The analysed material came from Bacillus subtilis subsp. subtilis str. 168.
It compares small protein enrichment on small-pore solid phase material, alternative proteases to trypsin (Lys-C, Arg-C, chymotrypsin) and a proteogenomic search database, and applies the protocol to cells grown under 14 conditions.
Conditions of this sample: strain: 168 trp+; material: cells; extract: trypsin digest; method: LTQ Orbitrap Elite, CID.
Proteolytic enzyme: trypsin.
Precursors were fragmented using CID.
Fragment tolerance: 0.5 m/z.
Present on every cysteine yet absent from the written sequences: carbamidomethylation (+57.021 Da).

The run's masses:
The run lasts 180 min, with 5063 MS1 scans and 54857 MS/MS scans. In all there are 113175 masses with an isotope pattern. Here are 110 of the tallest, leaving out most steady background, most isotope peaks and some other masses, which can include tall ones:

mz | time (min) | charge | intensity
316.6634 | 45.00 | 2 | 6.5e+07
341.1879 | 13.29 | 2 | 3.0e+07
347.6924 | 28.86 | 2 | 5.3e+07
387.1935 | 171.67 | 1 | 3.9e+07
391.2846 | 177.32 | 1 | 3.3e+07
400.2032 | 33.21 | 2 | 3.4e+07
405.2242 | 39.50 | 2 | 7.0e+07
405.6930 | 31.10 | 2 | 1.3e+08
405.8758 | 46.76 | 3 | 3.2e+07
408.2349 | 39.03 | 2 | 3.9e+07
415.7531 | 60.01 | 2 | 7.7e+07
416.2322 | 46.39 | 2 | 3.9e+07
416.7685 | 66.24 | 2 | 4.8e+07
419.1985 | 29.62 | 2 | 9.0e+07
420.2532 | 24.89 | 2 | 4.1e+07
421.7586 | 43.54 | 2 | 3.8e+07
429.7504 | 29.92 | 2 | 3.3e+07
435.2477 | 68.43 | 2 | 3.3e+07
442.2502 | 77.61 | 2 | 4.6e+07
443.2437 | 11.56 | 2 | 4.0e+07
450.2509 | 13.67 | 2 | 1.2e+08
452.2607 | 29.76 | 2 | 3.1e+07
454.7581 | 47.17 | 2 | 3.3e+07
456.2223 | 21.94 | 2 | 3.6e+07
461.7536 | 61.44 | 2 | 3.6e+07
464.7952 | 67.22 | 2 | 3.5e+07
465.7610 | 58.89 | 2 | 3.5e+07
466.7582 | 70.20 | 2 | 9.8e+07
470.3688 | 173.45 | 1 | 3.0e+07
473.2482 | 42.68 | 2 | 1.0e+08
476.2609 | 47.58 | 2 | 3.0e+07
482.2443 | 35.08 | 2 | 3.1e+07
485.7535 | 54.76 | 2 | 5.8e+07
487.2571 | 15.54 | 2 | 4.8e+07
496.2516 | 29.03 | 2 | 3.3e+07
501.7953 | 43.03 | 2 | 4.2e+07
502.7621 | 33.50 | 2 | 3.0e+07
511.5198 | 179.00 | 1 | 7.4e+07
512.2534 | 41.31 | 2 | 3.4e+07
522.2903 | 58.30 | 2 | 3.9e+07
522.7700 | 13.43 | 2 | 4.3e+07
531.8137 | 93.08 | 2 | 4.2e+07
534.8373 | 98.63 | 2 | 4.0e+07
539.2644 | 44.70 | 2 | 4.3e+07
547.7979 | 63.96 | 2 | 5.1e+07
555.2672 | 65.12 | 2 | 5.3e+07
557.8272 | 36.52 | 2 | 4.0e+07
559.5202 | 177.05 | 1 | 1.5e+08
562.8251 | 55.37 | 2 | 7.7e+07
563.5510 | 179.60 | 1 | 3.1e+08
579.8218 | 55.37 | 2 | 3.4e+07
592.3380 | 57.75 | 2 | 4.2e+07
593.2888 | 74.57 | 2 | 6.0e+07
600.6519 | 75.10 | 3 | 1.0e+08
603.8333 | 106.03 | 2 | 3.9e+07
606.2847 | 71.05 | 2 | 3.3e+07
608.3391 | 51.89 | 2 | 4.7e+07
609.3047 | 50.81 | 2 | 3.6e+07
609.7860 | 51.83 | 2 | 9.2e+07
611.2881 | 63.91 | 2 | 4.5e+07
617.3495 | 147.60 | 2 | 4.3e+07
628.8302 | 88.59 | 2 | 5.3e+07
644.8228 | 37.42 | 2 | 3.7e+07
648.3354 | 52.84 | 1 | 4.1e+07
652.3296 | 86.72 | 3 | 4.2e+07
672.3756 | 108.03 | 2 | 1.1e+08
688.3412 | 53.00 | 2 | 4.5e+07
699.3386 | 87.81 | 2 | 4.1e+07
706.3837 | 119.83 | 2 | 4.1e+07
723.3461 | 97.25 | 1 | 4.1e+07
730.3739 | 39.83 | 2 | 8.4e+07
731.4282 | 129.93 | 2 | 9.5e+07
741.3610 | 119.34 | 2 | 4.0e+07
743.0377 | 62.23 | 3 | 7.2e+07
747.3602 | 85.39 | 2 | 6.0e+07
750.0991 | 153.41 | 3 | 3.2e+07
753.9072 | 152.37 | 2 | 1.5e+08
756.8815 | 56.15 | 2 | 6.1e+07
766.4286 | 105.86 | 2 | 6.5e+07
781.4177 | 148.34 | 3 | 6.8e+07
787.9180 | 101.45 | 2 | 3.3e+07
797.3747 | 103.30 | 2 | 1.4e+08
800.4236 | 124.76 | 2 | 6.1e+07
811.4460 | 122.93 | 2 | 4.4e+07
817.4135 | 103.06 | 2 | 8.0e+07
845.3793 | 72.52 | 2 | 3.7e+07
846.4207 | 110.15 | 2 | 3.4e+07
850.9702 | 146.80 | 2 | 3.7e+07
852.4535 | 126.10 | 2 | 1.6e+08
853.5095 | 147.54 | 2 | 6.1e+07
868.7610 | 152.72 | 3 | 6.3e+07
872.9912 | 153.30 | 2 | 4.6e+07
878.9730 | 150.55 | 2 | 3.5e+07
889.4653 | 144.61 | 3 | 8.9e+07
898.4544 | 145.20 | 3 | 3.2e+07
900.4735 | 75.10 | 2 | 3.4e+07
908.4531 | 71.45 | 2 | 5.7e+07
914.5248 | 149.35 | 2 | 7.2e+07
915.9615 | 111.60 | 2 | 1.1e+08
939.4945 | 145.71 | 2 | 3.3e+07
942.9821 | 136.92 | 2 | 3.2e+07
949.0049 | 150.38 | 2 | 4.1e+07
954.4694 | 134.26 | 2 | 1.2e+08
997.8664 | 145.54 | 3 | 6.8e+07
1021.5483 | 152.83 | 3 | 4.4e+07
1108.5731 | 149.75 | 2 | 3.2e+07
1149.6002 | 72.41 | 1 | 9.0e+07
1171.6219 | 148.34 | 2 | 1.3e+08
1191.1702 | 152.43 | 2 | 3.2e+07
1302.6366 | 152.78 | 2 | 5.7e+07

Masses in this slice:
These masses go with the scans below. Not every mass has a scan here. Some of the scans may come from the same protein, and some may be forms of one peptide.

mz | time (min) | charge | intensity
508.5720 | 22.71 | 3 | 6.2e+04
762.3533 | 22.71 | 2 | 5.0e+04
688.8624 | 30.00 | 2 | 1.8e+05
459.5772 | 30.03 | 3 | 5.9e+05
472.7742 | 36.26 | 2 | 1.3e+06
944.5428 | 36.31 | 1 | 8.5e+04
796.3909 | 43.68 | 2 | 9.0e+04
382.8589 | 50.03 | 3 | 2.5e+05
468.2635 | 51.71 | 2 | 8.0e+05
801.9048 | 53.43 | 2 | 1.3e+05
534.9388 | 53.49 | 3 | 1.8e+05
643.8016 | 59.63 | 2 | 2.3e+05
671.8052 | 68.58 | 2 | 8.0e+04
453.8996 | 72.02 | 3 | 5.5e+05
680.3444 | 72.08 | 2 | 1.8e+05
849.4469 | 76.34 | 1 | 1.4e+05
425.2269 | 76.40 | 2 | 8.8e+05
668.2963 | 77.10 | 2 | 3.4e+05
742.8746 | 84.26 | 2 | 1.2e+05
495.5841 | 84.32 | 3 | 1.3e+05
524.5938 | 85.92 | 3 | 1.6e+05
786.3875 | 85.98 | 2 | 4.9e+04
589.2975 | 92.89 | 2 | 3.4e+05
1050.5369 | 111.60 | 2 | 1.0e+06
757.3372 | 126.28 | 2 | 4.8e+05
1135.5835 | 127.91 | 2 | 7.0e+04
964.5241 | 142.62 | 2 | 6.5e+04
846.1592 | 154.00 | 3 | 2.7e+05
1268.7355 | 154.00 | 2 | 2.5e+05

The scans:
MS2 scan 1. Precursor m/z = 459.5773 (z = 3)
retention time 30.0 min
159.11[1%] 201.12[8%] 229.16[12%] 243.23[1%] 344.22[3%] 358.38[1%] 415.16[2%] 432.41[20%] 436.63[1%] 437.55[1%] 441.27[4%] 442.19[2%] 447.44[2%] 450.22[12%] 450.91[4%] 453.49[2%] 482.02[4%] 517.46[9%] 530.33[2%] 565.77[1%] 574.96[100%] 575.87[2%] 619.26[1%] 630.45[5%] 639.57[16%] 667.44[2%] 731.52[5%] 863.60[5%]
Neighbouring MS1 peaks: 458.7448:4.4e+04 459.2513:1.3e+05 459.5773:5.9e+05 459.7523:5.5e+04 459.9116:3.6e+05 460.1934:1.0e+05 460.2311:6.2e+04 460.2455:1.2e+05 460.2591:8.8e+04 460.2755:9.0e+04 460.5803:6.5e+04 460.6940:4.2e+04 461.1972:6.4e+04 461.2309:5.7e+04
Assignment: VEDAVPVHPNTAK
Probability: 0.99
Other candidates: -
Peak identities: 574.96 y11++ | 432.41 y8++ | 639.57 y12++ | 229.16 b2 | 517.46 y10++ | 201.12 a2 or y2-NH3 | 863.60 y8 | 630.45 y12-H2O++ | 482.02 y9++ | 344.22 b3 | 415.16 b4 | 667.44 y6 | 530.33 y5

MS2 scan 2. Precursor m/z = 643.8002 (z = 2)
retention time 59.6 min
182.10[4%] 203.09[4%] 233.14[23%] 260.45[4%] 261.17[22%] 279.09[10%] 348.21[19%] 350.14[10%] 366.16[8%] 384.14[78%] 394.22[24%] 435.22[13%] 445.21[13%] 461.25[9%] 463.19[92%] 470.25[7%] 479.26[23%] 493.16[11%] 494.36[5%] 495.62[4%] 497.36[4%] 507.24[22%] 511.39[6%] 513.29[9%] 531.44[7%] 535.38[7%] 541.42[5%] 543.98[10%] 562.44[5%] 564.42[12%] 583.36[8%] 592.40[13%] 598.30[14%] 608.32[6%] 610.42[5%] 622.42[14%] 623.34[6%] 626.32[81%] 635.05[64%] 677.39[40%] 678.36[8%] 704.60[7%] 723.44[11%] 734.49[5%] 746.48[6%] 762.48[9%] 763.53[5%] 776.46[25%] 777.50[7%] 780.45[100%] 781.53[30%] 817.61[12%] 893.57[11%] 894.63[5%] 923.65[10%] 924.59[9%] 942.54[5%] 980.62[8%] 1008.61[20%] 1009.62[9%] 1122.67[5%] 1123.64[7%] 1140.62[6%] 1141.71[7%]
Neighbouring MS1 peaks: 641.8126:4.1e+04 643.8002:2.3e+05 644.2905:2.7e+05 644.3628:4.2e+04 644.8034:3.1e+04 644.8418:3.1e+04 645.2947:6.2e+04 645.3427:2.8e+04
Assignment: YDDIGTSMTGVK
Probability: 0.99
Other candidates: -
Peak identities: 780.45 y8 | 635.05 precursor-H2O++ | 781.53 y8 13C | 394.22 b3 | 479.26 a4 | 261.17 b2-H2O | 507.24 b4 | 1008.61 y10 | 622.42 y6 | 564.42 b5 | 723.44 y7 | 893.57 y9 | 279.09 b2 | 1009.62 y10 13C | 762.48 y8-H2O | 366.16 a3 | 535.38 y5 | 1123.64 y11 | 1140.62 b11 | 623.34 y6 13C | 894.63 y9 13C | 1122.67 b11-H2O | 562.44 y11++ | 734.49 b7-H2O

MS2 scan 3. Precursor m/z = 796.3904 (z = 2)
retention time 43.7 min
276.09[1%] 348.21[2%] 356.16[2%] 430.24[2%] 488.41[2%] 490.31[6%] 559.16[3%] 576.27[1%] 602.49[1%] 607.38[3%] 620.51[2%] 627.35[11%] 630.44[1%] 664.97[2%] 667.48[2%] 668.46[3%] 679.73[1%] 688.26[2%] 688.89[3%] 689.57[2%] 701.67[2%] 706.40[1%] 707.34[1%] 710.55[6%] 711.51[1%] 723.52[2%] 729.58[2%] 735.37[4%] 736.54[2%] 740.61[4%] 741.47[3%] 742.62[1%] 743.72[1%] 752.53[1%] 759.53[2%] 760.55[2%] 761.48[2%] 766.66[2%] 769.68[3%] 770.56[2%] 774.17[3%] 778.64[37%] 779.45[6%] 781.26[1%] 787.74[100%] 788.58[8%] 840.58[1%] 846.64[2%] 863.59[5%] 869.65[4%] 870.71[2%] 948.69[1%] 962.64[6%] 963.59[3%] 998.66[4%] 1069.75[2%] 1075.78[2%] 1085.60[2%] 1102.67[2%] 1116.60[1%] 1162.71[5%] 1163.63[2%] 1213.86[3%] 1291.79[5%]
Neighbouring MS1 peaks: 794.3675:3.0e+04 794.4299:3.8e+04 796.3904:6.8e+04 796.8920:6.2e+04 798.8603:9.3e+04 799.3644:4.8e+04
Assignment: QSYGSAEEIHTITR
Probability: 0.99
Other candidates: -
Peak identities: 787.74 precursor-H2O++ | 627.35 y5 | 490.31 y4 | 740.61 y6 | 869.65 y7 | 998.66 y8 | 607.38 y11++ | 688.89 y12++ | 1213.86 y11 | 1085.60 b10-NH3 | 1069.75 y9 | 1102.67 b10 | 870.71 y7 13C

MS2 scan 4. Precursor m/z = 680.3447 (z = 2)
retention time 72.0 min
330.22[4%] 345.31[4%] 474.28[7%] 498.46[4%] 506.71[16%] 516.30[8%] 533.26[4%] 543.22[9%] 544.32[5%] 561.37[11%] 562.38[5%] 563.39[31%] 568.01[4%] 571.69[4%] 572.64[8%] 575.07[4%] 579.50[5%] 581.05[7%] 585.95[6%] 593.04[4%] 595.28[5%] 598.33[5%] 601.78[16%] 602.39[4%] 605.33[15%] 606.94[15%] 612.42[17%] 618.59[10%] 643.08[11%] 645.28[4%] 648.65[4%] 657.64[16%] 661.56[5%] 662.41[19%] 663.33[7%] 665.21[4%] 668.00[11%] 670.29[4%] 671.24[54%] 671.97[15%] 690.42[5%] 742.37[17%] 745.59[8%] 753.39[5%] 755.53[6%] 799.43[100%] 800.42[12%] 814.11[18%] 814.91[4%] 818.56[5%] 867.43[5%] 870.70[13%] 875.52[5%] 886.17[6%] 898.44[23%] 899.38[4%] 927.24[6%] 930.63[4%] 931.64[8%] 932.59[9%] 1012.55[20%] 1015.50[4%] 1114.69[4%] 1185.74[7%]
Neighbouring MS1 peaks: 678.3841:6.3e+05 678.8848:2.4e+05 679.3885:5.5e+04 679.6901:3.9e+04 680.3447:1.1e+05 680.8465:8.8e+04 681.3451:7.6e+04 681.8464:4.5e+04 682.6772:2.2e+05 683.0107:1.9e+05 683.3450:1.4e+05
Assignment: FSINVGHMEVAR
Probability: 0.99
Other candidates: -
Peak identities: 799.43 y7 | 671.24 precursor-H2O++ | 563.39 y10++ | 898.44 y8 | 1012.55 y9 | 742.37 y6 | 506.71 y9++ | 606.94 y11++ | 605.33 y5 | 800.42 y7 13C | 561.37 b5 | 543.22 b5-H2O | 474.28 y4 | 1185.74 b11 | 755.53 b7 | 562.38 b5 13C | 899.38 y8 13C | 1015.50 b9 | 330.22 b3-H2O | 345.31 y3 | 1114.69 b10 | 533.26 a5

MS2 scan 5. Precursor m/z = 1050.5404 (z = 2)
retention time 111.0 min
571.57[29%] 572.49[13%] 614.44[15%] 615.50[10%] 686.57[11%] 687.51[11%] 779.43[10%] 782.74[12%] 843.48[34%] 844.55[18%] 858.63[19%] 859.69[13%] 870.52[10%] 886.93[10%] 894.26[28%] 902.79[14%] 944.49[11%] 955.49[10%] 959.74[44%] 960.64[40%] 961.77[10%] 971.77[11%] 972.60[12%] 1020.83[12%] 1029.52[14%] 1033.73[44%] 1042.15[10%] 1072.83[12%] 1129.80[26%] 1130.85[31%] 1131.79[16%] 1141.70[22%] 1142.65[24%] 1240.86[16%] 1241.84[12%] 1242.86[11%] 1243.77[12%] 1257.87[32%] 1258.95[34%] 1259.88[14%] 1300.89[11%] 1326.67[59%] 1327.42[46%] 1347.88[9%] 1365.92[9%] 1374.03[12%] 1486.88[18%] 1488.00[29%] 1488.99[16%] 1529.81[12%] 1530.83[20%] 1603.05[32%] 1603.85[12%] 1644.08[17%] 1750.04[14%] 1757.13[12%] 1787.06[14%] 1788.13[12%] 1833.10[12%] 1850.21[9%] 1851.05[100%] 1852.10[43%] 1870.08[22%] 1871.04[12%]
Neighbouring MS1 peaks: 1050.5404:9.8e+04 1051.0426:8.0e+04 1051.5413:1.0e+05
Assignment: HITFDNDQGITTADLLIGR
Probability: 0.99
Other candidates: -
Peak identities: 1851.05 b17-H2O | 959.74 y9 | 1852.10 b17-H2O 13C | 843.48 b7 | 1257.87 y12 | 571.57 y5 | 1129.80 y11 | 1141.70 b10 | 858.63 y8 | 1486.88 y14 | 844.55 b7 13C | 1240.86 y12-NH3 | 614.44 b5 | 572.49 y5 13C | 859.69 y8 13C | 1241.84 y12-NH3 13C | 1529.81 b14 | 1072.83 y10 | 686.57 y6 | 1850.21 y17

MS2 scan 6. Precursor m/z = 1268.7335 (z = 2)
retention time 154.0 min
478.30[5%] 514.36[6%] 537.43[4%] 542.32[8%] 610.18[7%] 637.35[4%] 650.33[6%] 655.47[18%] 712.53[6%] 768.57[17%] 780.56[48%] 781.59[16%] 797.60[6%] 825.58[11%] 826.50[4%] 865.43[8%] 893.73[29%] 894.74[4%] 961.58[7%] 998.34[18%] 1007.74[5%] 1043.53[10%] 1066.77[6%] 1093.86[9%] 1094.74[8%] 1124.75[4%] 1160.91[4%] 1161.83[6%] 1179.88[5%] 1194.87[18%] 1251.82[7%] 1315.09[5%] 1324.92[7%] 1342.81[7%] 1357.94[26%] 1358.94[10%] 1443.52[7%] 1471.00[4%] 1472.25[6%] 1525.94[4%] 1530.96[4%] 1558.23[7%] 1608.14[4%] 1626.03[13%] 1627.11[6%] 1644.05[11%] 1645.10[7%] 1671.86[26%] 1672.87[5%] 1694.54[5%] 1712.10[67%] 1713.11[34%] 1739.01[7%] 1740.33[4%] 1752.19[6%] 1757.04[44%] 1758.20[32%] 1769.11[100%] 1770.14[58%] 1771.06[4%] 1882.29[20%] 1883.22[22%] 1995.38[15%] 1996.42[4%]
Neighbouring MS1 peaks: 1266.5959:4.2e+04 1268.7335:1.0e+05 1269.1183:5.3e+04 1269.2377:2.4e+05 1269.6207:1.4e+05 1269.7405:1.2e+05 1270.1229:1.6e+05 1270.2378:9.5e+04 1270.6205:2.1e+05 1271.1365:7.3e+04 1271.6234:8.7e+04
Assignment: EADLIIIGPGSLYTSILPNLLVPK
Probability: 0.99
Other candidates: -
Peak identities: 1769.11 y17 | 1712.10 y16 | 1770.14 y17 13C | 780.56 y7 | 1757.04 b17 | 1713.11 y16 13C | 1758.20 b17 13C | 893.73 y8 | 1357.94 y12 | 1883.22 y18 13C | 1882.29 y18 | 655.47 b6 | 998.34 y19++ | 1194.87 y11 | 768.57 b7 | 781.59 y7 13C | 1995.38 y19 | 1626.03 b16-H2O | 825.58 b8 | 1644.05 b16 | 1358.94 y12 13C | 1093.86 y10 | 542.32 b5 | 1342.81 b13 | 961.58 b10-H2O | 1324.92 b13-H2O | 1645.10 b16 13C | 1739.01 b17-H2O | 1627.11 b16-H2O 13C | 1161.83 b12-H2O | 1752.19 y17-NH3 | 514.36 a5 | 797.60 a8 | 1066.77 b11 | 1179.88 b12 | 1996.42 y19 13C | 826.50 b8 13C | 1471.00 y13 | 637.35 b6-H2O | 1530.96 b15

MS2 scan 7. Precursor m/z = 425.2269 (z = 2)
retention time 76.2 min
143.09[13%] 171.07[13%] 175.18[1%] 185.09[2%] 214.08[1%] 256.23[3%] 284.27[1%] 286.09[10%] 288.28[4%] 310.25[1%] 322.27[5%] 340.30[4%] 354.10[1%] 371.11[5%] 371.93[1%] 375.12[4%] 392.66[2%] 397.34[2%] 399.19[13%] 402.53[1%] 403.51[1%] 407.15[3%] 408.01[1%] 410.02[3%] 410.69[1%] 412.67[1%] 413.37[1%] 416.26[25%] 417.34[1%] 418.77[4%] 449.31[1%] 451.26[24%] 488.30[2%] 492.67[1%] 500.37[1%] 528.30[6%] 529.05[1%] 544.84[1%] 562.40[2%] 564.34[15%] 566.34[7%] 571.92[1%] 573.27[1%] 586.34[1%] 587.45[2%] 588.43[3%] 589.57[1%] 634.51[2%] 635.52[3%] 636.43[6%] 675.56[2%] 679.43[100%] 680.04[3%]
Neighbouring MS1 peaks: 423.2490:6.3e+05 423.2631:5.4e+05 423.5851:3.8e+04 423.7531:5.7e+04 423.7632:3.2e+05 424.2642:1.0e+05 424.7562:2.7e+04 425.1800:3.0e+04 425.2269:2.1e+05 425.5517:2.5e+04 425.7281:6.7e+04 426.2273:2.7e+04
Assignment: GIDIEFR
Probability: 0.99
Other candidates: -
Peak identities: 679.43 y5 | 416.26 precursor-H2O++ | 451.26 y3 | 564.34 y4 | 399.19 b4 | 171.07 b2 | 143.09 a2 | 286.09 b3 | 528.30 b5 | 322.27 y2 | 340.30 y5++

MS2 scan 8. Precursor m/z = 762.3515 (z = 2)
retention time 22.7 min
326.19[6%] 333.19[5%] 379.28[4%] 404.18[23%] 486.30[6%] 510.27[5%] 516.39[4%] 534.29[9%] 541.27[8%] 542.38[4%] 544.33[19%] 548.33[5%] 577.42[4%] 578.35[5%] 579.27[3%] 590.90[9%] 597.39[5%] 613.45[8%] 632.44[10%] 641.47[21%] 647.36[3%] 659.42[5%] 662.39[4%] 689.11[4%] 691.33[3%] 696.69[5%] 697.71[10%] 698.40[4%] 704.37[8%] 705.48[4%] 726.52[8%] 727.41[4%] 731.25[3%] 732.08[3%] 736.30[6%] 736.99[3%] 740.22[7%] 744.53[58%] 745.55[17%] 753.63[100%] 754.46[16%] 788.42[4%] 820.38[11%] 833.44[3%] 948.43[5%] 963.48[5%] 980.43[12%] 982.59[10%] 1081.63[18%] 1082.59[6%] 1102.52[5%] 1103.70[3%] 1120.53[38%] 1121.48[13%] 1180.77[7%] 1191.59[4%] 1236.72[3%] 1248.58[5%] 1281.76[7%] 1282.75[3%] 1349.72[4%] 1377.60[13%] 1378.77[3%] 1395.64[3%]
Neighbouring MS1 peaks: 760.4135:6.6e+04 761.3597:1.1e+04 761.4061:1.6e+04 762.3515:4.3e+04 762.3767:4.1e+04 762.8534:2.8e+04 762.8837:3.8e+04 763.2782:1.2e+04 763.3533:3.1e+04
Assignment: EIYREEGAGDAGEK
Probability: 0.99
Other candidates: -
Peak identities: 753.63 precursor-H2O++ | 1120.53 b10 | 404.18 y4 | 641.47 y12++ | 544.33 b4-H2O | 1121.48 b10 13C | 1377.60 b13 | 820.38 b6 | 632.44 y12-H2O++ | 697.71 y13++ | 534.29 a4 | 704.37 y8 | 333.19 y3 | 1102.52 b10-H2O | 948.43 b8 | 1248.58 b12 | 1191.59 b11 | 705.48 y8 13C | 691.33 b5 | 1103.70 b10-H2O 13C | 833.44 y9 | 647.36 y7 | 1378.77 b13 13C

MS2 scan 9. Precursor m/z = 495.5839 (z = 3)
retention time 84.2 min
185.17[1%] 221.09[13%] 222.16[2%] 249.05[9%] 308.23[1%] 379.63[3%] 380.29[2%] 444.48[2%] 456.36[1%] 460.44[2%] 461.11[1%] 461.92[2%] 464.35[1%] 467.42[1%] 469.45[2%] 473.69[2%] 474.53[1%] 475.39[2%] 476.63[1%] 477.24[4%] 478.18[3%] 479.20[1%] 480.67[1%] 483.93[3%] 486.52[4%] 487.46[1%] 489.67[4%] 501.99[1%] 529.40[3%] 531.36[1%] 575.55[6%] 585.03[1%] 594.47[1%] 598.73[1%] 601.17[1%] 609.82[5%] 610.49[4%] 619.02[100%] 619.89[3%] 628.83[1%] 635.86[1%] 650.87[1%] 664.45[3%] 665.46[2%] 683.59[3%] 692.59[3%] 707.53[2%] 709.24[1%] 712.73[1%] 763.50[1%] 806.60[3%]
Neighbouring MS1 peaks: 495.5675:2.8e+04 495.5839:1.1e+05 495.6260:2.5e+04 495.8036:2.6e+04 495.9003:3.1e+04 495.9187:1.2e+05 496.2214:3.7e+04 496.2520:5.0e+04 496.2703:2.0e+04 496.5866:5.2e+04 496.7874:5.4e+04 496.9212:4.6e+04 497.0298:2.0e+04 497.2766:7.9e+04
Assignment: TFSFDEVKDQIR
Probability: 0.99
Other candidates: -
Peak identities: 619.02 y10++ | 221.09 a2 | 249.05 b2 | 575.55 y9++ | 609.82 y10-H2O++ | 489.67 precursor-H2O+++ | 379.63 y6++ | 692.59 y11++

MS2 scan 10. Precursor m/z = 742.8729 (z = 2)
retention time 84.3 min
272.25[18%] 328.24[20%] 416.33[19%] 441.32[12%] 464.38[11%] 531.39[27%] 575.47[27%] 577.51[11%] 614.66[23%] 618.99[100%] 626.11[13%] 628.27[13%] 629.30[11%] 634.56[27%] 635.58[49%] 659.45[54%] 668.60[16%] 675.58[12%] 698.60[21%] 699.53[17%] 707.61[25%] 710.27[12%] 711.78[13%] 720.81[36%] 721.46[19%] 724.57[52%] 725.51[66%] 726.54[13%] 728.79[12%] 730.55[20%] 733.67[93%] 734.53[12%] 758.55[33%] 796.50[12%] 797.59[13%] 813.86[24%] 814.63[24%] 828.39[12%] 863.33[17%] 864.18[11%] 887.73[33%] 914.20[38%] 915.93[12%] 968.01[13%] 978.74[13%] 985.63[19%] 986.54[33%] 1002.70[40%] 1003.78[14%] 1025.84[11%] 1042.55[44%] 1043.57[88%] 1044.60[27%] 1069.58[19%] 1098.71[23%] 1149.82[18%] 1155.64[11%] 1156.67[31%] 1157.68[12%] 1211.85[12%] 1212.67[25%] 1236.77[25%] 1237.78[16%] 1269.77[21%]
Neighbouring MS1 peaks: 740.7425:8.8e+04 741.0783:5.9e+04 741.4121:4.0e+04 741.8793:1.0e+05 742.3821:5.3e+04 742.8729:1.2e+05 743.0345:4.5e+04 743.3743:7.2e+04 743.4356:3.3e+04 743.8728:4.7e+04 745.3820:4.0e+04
Assignment: TFSFDEVKDQIR
Probability: 0.99
Other candidates: -
Peak identities: 618.99 y10++ | 733.67 precursor-H2O++ | 659.45 y5 | 1002.70 y8 | 887.73 y7 | 758.55 y6 | 531.39 y4 | 575.47 y9++ | 1236.77 y10 | 416.33 y3 | 985.63 y8-NH3 | 1069.58 b9 | 1149.82 y9 | 1237.78 y10 13C | 1003.78 y8 13C

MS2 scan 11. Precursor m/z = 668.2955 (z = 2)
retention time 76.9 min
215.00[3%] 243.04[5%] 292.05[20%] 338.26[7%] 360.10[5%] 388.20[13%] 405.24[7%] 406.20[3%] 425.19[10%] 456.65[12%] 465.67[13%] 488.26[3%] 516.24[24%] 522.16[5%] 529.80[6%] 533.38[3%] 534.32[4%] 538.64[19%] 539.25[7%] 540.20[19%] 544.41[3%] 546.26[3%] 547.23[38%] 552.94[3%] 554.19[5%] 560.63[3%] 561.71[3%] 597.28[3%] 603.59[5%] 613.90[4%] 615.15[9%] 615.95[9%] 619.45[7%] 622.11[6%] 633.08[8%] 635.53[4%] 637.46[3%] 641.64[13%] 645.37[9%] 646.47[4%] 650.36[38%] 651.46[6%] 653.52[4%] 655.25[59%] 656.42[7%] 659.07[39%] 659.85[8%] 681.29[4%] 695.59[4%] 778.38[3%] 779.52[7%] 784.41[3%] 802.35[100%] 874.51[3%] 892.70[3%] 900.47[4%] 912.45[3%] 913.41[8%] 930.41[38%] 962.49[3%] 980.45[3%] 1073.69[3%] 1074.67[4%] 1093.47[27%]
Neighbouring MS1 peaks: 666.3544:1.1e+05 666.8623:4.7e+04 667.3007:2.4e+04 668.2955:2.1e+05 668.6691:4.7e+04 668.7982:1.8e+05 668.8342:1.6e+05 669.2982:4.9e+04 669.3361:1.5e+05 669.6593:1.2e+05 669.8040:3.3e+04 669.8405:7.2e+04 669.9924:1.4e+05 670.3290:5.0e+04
Assignment: ELYQFDDSYR
Probability: 0.99
Other candidates: -
Peak identities: 802.35 y6 | 655.25 y5 | 659.07 precursor-H2O++ | 547.23 y8++ | 930.41 y7 | 1093.47 y8 | 516.24 b4-H2O | 540.20 y4 | 388.20 b3-H2O | 465.67 y7++ | 456.65 y7-H2O++ | 425.19 y3 | 913.41 y7-NH3 | 338.26 y2 | 656.42 y5 13C | 243.04 b2 | 522.16 y4-H2O | 534.32 b4 | 681.29 b5 | 406.20 b3 | 980.45 b8-H2O | 912.45 y7-H2O | 778.38 b6-H2O | 784.41 y6-H2O

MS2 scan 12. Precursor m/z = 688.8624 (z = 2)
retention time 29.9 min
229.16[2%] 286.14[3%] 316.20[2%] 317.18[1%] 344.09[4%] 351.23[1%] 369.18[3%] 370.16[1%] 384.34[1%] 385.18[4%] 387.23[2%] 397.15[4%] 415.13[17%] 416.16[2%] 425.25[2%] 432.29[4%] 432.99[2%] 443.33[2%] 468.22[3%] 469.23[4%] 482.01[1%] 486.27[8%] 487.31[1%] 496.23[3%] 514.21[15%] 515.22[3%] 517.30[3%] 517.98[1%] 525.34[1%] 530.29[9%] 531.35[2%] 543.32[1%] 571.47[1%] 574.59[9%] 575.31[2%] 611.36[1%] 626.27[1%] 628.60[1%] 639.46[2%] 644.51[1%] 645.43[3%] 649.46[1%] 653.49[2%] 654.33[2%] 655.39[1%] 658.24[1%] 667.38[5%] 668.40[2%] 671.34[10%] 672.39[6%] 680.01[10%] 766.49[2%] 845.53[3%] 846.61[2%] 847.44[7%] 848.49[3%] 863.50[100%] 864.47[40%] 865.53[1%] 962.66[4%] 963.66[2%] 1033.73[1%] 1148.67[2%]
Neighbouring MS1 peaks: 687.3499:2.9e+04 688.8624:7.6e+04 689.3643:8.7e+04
Same neutral mass as scan 1, at another charge and at about the same time. Shared peaks include scan 1's b4, y5, y6, y8, y8++, y10++, y11++ and y12++.
Assignment: VEDAVPVHPNTAK
Probability: 0.99
Other candidates: -
Peak identities: 863.50 y8 | 864.47 y8 13C | 415.13 b4 | 514.21 b5 | 680.01 precursor-H2O++ | 574.59 y11++ | 530.29 y5 | 486.27 a5 | 847.44 b8 | 667.38 y6 | 344.09 b3 | 432.29 y8++ | 397.15 b4-H2O | 962.66 y9 | 515.22 b5 13C | 845.53 y8-H2O | 496.23 b5-H2O | 848.49 b8 13C | 517.30 y10++ | 387.23 a4 | 639.46 y12++ | 229.16 b2 | 531.35 y5 13C | 316.20 a3 | 766.49 y7 | 668.40 y6 13C | 963.66 y9 13C | 846.61 y8-H2O 13C

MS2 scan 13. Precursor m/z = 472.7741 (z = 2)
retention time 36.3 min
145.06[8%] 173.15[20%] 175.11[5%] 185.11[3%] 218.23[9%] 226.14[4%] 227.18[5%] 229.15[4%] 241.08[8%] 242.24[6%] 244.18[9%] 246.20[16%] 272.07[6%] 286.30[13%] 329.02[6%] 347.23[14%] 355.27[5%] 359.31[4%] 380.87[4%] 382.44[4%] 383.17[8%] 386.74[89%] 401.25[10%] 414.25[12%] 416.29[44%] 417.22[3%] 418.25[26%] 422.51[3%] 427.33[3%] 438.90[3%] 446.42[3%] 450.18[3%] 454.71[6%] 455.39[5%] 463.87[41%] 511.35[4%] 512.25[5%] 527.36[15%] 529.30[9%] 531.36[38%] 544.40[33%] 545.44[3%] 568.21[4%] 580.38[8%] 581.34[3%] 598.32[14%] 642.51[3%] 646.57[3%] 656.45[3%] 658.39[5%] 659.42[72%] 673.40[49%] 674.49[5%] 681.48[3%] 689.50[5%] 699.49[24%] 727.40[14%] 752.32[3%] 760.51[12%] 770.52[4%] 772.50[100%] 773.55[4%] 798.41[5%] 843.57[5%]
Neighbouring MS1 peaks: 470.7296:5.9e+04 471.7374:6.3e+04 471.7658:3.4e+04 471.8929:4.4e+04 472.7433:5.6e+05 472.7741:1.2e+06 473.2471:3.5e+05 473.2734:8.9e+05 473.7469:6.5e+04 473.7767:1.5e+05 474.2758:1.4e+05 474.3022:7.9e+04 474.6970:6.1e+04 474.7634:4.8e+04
Assignment: TAIQIAEAK
Probability: 0.99
Other candidates: -
Peak identities: 772.50 y7 | 386.74 y7++ | 659.42 y6 | 463.87 precursor-H2O++ | 531.36 y5 | 418.25 y4 | 699.49 a7 | 173.15 b2 | 527.36 b5 | 727.40 b7 | 347.23 y3 | 598.32 b6 | 286.30 b3 | 414.25 b4 | 401.25 y4-NH3 | 218.23 y2 | 580.38 b6-H2O | 145.06 a2 | 843.57 y8 | 798.41 b8 | 773.55 y7 13C | 770.52 a8

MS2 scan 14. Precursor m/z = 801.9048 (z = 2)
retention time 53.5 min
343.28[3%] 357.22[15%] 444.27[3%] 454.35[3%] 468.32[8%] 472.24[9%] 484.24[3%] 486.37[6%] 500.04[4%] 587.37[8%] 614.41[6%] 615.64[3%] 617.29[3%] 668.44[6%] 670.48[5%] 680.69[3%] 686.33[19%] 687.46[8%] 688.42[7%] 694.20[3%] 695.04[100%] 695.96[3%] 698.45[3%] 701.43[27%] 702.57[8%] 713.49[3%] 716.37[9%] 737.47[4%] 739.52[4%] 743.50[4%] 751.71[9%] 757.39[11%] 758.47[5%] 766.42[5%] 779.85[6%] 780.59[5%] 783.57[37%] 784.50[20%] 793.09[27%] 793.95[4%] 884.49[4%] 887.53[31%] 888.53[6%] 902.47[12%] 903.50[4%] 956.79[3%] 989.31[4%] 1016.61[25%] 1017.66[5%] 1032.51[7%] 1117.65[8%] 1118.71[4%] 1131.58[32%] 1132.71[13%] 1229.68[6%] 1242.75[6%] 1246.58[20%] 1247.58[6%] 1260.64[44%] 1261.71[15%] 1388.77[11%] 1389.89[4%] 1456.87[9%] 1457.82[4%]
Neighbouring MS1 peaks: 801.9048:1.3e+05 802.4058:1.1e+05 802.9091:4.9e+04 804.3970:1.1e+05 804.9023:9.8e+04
Assignment: TLKEDEWSQEPIK
Probability: 0.99
Other candidates: -
Peak identities: 695.04 y11++ | 1260.64 y10 | 1131.58 y9 | 887.53 y7 | 701.43 y6 | 793.09 precursor-H2O++ | 1016.61 y8 | 1246.58 b10 | 357.22 y3 | 1261.71 y10 13C | 1132.71 y9 13C | 902.47 b7 | 1388.77 y11 | 1456.87 b12 | 751.71 y12++ | 472.24 b4 | 716.37 b6 | 587.37 b5 | 1117.65 b9 | 702.57 y6 13C | 468.32 y4-H2O | 486.37 y4 | 888.53 y7 13C | 1247.58 b10 13C | 614.41 y5 | 1229.68 b10-NH3 | 1242.75 y10-H2O | 1017.66 y8 13C | 1457.82 b12 13C | 884.49 b7-H2O | 1389.89 y11 13C | 903.50 b7 13C | 1118.71 b9 13C | 343.28 b3 | 698.45 b6-H2O | 454.35 b4-H2O

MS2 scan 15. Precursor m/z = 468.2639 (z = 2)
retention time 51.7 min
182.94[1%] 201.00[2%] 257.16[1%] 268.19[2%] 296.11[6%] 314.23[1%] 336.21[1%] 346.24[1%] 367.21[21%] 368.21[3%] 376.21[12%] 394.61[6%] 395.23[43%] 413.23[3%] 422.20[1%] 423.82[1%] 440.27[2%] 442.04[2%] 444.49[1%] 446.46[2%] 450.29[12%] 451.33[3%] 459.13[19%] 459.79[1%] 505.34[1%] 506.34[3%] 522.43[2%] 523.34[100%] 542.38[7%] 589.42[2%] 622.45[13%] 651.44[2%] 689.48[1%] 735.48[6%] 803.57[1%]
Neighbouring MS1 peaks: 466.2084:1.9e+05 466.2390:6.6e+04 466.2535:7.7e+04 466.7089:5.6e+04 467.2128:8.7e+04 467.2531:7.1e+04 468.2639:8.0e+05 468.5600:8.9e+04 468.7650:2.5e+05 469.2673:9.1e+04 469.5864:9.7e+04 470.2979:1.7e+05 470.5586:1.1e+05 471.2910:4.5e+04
Assignment: EALVFTQK
Probability: 0.99
Other candidates: -
Peak identities: 523.34 y4 | 395.23 b4-H2O | 459.13 precursor-H2O++ | 622.45 y5 | 376.21 y3 | 542.38 b5-H2O | 735.48 y6 | 296.11 b3-H2O | 506.34 y4-NH3 | 413.23 b4 | 201.00 b2

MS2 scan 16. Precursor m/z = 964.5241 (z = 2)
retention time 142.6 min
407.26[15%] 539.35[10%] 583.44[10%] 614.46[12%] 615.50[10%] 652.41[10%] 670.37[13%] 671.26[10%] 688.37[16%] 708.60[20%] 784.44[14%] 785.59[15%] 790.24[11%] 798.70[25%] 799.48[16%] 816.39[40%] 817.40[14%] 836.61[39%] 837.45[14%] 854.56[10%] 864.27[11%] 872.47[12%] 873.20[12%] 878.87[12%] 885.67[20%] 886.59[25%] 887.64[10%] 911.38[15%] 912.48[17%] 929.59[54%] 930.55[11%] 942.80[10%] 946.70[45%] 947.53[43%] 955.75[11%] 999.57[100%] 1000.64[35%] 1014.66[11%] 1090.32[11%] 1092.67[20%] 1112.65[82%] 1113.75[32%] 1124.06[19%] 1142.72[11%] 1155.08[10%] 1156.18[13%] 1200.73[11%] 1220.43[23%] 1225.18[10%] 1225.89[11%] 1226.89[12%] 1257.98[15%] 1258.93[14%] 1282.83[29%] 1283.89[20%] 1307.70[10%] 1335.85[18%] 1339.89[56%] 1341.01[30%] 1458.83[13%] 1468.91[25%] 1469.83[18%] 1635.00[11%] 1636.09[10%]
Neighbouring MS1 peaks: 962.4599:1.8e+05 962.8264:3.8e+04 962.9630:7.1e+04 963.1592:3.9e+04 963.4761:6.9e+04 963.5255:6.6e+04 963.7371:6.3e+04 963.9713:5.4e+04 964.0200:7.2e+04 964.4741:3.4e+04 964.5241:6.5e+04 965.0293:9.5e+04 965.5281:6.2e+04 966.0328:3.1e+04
Assignment: ALFQEGGLLYQSTLLFK
Probability: 0.90
Other candidates: -
Peak identities: 999.57 y8 | 1112.65 y9 | 1339.89 y12 | 929.59 b9 | 816.39 b8 | 836.61 y7 | 1000.64 y8 13C | 1113.75 y9 13C | 1341.01 y12 13C | 1282.83 y11 | 1468.91 y13 | 1092.67 b10 | 708.60 y6 | 1283.89 y11 13C | 1469.83 y13 13C | 912.48 b9-NH3 | 407.26 y3 | 817.40 b8 13C | 837.45 y7 13C | 670.37 y12++ | 872.47 y15++ | 955.75 precursor-H2O++ | 930.55 b9 13C | 1225.89 y10 | 1635.00 b15 | 1636.09 b15 13C | 1307.70 b12

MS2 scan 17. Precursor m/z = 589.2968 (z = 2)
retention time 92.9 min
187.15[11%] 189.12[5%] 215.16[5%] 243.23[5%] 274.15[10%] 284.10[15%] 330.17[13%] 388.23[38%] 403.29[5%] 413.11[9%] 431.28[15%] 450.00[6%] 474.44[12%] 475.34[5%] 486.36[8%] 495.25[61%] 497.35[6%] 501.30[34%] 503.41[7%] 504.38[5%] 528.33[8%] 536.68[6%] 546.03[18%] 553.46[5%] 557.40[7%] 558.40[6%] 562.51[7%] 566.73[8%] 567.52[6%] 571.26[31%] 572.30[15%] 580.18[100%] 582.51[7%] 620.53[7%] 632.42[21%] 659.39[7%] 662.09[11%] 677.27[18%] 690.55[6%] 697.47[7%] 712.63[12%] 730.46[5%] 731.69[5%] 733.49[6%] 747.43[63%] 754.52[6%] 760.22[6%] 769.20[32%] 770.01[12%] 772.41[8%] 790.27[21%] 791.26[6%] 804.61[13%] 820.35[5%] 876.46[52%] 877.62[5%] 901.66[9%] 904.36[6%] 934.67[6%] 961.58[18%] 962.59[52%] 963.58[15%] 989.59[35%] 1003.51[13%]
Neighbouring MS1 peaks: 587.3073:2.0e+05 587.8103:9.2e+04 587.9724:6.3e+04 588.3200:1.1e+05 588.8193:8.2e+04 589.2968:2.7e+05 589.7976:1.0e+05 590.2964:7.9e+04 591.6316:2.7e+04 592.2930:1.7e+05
Assignment: STLEDMINVR
Probability: 0.99
Other candidates: -
Peak identities: 580.18 precursor-H2O++ | 747.43 y6 | 495.25 y8++ | 876.46 y7 | 388.23 y3 | 989.59 y8 | 501.30 y4 | 790.27 b7 | 632.42 y5 | 677.27 b6 | 546.03 y9++ | 284.10 b3-H2O | 431.28 b4 | 1003.51 b9 | 274.15 y2 or a3 | 413.11 b4-H2O | 772.41 b7-H2O | 528.33 b5-H2O | 659.39 b6-H2O | 791.26 b7 13C | 904.36 b8 | 877.62 y7 13C | 403.29 a4 | 730.46 y6-NH3 | 189.12 b2

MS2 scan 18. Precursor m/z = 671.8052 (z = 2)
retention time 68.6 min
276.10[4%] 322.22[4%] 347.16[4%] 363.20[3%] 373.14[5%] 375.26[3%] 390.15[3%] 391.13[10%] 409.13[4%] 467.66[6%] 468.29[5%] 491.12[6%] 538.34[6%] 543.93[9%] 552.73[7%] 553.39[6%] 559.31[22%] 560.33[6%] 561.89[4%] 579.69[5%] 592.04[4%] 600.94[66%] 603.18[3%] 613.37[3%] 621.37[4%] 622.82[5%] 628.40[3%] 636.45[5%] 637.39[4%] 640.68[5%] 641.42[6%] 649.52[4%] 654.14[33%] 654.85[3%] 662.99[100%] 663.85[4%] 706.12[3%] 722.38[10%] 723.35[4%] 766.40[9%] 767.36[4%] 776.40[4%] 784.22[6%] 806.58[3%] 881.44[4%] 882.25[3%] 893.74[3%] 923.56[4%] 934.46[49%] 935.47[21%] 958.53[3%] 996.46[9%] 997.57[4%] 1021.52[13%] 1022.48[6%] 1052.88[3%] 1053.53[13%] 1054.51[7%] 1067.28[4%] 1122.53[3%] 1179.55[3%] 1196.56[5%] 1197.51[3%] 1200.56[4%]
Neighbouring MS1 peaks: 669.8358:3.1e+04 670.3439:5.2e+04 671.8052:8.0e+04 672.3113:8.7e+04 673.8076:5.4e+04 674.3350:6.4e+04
Assignment: YGTSPDYPWEK
Probability: 0.90
Other candidates: -
Peak identities: 662.99 precursor-H2O++ | 934.46 y7 | 559.31 y4 | 935.47 y7 13C | 1021.52 y8 | 722.38 y5 | 391.13 b4-H2O | 766.40 b7-H2O | 1022.48 y8 13C | 560.33 y4 13C | 1196.56 b10 | 409.13 b4 | 276.10 y2 | 322.22 b3 | 767.36 b7-H2O 13C | 881.44 b8 | 621.37 b6 | 723.35 y5 13C | 603.18 b6-H2O | 1122.53 y9 | 1179.55 y10 | 1197.51 b10 13C

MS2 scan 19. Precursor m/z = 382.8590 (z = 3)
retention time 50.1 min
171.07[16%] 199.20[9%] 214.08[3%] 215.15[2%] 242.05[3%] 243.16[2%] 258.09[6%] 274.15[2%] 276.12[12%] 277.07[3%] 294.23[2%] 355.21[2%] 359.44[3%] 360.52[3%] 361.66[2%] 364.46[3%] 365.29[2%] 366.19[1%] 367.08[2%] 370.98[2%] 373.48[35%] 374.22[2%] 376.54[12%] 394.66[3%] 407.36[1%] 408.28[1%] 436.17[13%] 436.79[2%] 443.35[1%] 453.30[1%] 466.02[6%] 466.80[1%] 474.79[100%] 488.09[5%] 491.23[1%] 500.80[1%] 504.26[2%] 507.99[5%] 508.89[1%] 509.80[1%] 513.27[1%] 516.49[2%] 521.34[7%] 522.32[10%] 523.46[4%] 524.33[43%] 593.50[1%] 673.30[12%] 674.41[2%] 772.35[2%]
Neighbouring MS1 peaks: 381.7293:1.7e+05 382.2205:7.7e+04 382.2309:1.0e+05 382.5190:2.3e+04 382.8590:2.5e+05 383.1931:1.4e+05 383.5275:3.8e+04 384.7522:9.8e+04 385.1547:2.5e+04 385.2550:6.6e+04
Assignment: VVCFHLDEK
Probability: 0.99
Other candidates: -
Peak identities: 474.79 y7++ | 524.33 y8++ | 171.07 a2 | 436.17 b7++ | 276.12 y2 | 199.20 b2 | 394.66 y6++ | 374.22 y3-NH3

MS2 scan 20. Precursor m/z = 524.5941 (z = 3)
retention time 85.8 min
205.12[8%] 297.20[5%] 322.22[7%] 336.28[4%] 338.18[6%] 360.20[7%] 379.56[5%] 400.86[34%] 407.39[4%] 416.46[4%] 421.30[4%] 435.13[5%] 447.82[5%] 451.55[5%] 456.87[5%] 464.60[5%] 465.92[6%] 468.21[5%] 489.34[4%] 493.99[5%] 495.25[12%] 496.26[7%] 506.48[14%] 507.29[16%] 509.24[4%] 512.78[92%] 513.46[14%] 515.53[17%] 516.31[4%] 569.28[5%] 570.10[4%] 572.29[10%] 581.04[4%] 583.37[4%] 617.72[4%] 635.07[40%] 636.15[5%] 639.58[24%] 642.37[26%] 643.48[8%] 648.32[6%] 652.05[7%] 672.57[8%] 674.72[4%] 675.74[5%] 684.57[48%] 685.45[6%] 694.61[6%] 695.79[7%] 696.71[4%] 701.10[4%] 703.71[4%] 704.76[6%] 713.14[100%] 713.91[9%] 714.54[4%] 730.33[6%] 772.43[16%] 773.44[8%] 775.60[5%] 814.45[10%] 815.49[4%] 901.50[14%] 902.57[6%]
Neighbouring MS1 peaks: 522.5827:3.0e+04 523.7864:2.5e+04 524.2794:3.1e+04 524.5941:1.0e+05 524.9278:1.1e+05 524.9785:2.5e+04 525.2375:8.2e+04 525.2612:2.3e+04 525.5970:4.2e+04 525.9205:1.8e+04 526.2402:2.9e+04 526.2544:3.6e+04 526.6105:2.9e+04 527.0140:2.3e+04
Assignment: FGVMHVSTAFNFSK
Probability: 0.99
Other candidates: -
Peak identities: 713.14 y13++ | 684.57 y12++ | 635.07 y11++ | 642.37 y5 | 901.50 y8 | 495.25 y4 | 572.29 b5 | 814.45 y7 | 643.48 y5 13C | 205.12 b2 | 902.57 y8 13C | 569.28 y10++ | 815.49 y7 13C

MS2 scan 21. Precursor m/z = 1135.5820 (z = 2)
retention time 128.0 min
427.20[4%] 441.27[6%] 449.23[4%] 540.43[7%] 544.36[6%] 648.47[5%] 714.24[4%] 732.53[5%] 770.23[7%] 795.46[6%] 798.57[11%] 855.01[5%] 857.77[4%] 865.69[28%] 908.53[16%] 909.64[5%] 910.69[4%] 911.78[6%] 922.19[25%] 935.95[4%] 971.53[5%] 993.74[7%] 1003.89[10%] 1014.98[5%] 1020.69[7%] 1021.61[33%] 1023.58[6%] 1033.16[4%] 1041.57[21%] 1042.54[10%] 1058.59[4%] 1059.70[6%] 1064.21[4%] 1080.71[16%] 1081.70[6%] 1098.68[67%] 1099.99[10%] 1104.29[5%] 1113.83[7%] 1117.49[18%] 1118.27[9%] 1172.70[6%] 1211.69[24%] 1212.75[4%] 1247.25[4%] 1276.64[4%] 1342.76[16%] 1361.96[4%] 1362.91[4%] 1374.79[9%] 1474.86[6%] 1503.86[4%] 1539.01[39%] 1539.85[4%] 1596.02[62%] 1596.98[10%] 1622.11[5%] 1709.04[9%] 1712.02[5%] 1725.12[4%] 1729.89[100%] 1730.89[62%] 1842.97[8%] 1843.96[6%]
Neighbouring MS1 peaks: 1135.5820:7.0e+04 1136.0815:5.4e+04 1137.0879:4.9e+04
Assignment: SVFDIIGPVMIGPSSSHTAGAAR
Probability: 0.99
Other candidates: -
Peak identities: 1098.68 y12 | 1596.02 y17 | 1539.01 y16 | 1211.69 y13 | 1041.57 y11 | 1080.71 y12-H2O | 1342.76 y14 | 798.57 y17++ | 1596.98 y17 13C | 1042.54 y11 13C | 1709.04 y18 | 770.23 y16++ | 1059.70 b10 | 1023.58 y11-H2O | 911.78 y19++ | 544.36 b5-H2O | 1172.70 b11 | 732.53 b7 | 855.01 y18++ | 1539.85 y16 13C | 1725.12 b17 | 449.23 b4

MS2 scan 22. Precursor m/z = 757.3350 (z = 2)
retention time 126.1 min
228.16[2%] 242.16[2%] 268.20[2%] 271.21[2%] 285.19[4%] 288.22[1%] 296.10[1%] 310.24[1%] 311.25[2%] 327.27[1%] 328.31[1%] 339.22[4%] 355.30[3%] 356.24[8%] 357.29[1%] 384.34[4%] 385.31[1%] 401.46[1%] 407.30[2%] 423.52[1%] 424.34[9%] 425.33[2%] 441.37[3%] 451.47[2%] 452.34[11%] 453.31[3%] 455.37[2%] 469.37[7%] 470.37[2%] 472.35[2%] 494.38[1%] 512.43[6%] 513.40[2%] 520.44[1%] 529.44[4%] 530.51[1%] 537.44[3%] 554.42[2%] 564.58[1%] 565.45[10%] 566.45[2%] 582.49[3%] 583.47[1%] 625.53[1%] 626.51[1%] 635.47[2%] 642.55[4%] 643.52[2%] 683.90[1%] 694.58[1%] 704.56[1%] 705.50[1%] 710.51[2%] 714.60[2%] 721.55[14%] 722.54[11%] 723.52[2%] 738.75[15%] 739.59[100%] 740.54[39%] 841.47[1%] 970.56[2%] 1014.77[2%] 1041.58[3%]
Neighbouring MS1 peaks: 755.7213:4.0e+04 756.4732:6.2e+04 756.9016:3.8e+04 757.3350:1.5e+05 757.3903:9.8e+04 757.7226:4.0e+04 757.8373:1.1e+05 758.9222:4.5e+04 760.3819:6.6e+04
Assignment: FPEVAEMMCMIR
Probability: 0.90
Other candidates: -
Peak identities: 356.24 b3-H2O | 1041.58 y8 | 271.21 y2-NH3 | 357.29 b3-H2O 13C

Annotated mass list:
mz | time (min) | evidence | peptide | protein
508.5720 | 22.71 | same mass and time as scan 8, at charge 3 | EIYREEGAGDAGEK | lctP
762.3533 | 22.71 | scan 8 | EIYREEGAGDAGEK | lctP
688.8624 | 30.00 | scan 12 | VEDAVPVHPNTAK | sdaAB
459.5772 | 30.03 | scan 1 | VEDAVPVHPNTAK | sdaAB
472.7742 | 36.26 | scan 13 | TAIQIAEAK | sdaAB
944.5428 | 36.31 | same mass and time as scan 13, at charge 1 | TAIQIAEAK | sdaAB
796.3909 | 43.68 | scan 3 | QSYGSAEEIHTITR | opuAC
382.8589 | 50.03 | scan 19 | VVCFHLDEK | ywrF
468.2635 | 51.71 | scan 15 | EALVFTQK | hpr
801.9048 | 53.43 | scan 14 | TLKEDEWSQEPIK | yacD
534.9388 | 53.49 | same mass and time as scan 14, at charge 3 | TLKEDEWSQEPIK | yacD
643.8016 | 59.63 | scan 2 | YDDIGTSMTGVK | opuAC
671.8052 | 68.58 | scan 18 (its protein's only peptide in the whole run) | YGTSPDYPWEK | yyaQ (rests on one peptide)
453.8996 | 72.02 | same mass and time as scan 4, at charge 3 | FSINVGHMEVAR | sdaAB
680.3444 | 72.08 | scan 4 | FSINVGHMEVAR | sdaAB
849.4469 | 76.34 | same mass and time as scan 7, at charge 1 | GIDIEFR | sdaAB
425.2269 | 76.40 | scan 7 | GIDIEFR | sdaAB
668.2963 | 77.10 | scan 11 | ELYQFDDSYR | yacD
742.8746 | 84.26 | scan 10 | TFSFDEVKDQIR | yacD
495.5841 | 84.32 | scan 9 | TFSFDEVKDQIR | yacD
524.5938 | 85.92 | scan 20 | FGVMHVSTAFNFSK | hpr
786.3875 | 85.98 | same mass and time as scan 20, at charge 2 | FGVMHVSTAFNFSK | hpr
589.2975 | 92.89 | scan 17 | STLEDMINVR | yacD
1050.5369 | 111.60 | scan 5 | HITFDNDQGITTADLLIGR | ywrF
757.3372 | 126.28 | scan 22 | FPEVAEMMCMIR | hpr
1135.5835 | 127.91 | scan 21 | SVFDIIGPVMIGPSSSHTAGAAR | sdaAB
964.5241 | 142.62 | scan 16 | ALFQEGGLLYQSTLLFK | lctP
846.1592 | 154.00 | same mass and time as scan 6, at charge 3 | EADLIIIGPGSLYTSILPNLLVPK | mgfK
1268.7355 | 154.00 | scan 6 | EADLIIIGPGSLYTSILPNLLVPK | mgfK

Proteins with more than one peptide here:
- Scans 1, 4, 7, 12, 13 and 21: 5 peptides of Probable L-serine dehydratase, beta chain (sdaAB, O34635). These scans cover residues 5-27, 80-108 and 170-181 of its 220 residues.
- Scans 2 and 3: 2 peptides of Glycine betaine-binding protein OpuAC (opuAC, P46922). These scans cover residues 112-125 and 262-273 of its 293 residues.
- Scans 5 and 19: 2 peptides of Uncharacterized protein YwrF (ywrF, O05220). These scans cover residues 140-167 of its 205 residues.
- Scans 8 and 16: 2 peptides of L-lactate permease (lctP, P55910). These scans cover residues 271-284 and 316-332 of its 541 residues.
- Scans 9, 10, 11, 14 and 17: 4 peptides of Putative peptidyl-prolyl cis-trans isomerase YacD (yacD, P37566). These scans cover residues 63-72, 149-158, 223-235 and 253-264 of its 297 residues.
- Scans 15, 20 and 22: 3 peptides of DNA-binding transcriptional repressor ScoC (hpr, P11065). These scans cover residues 12-19, 69-82 and 142-153 of its 203 residues.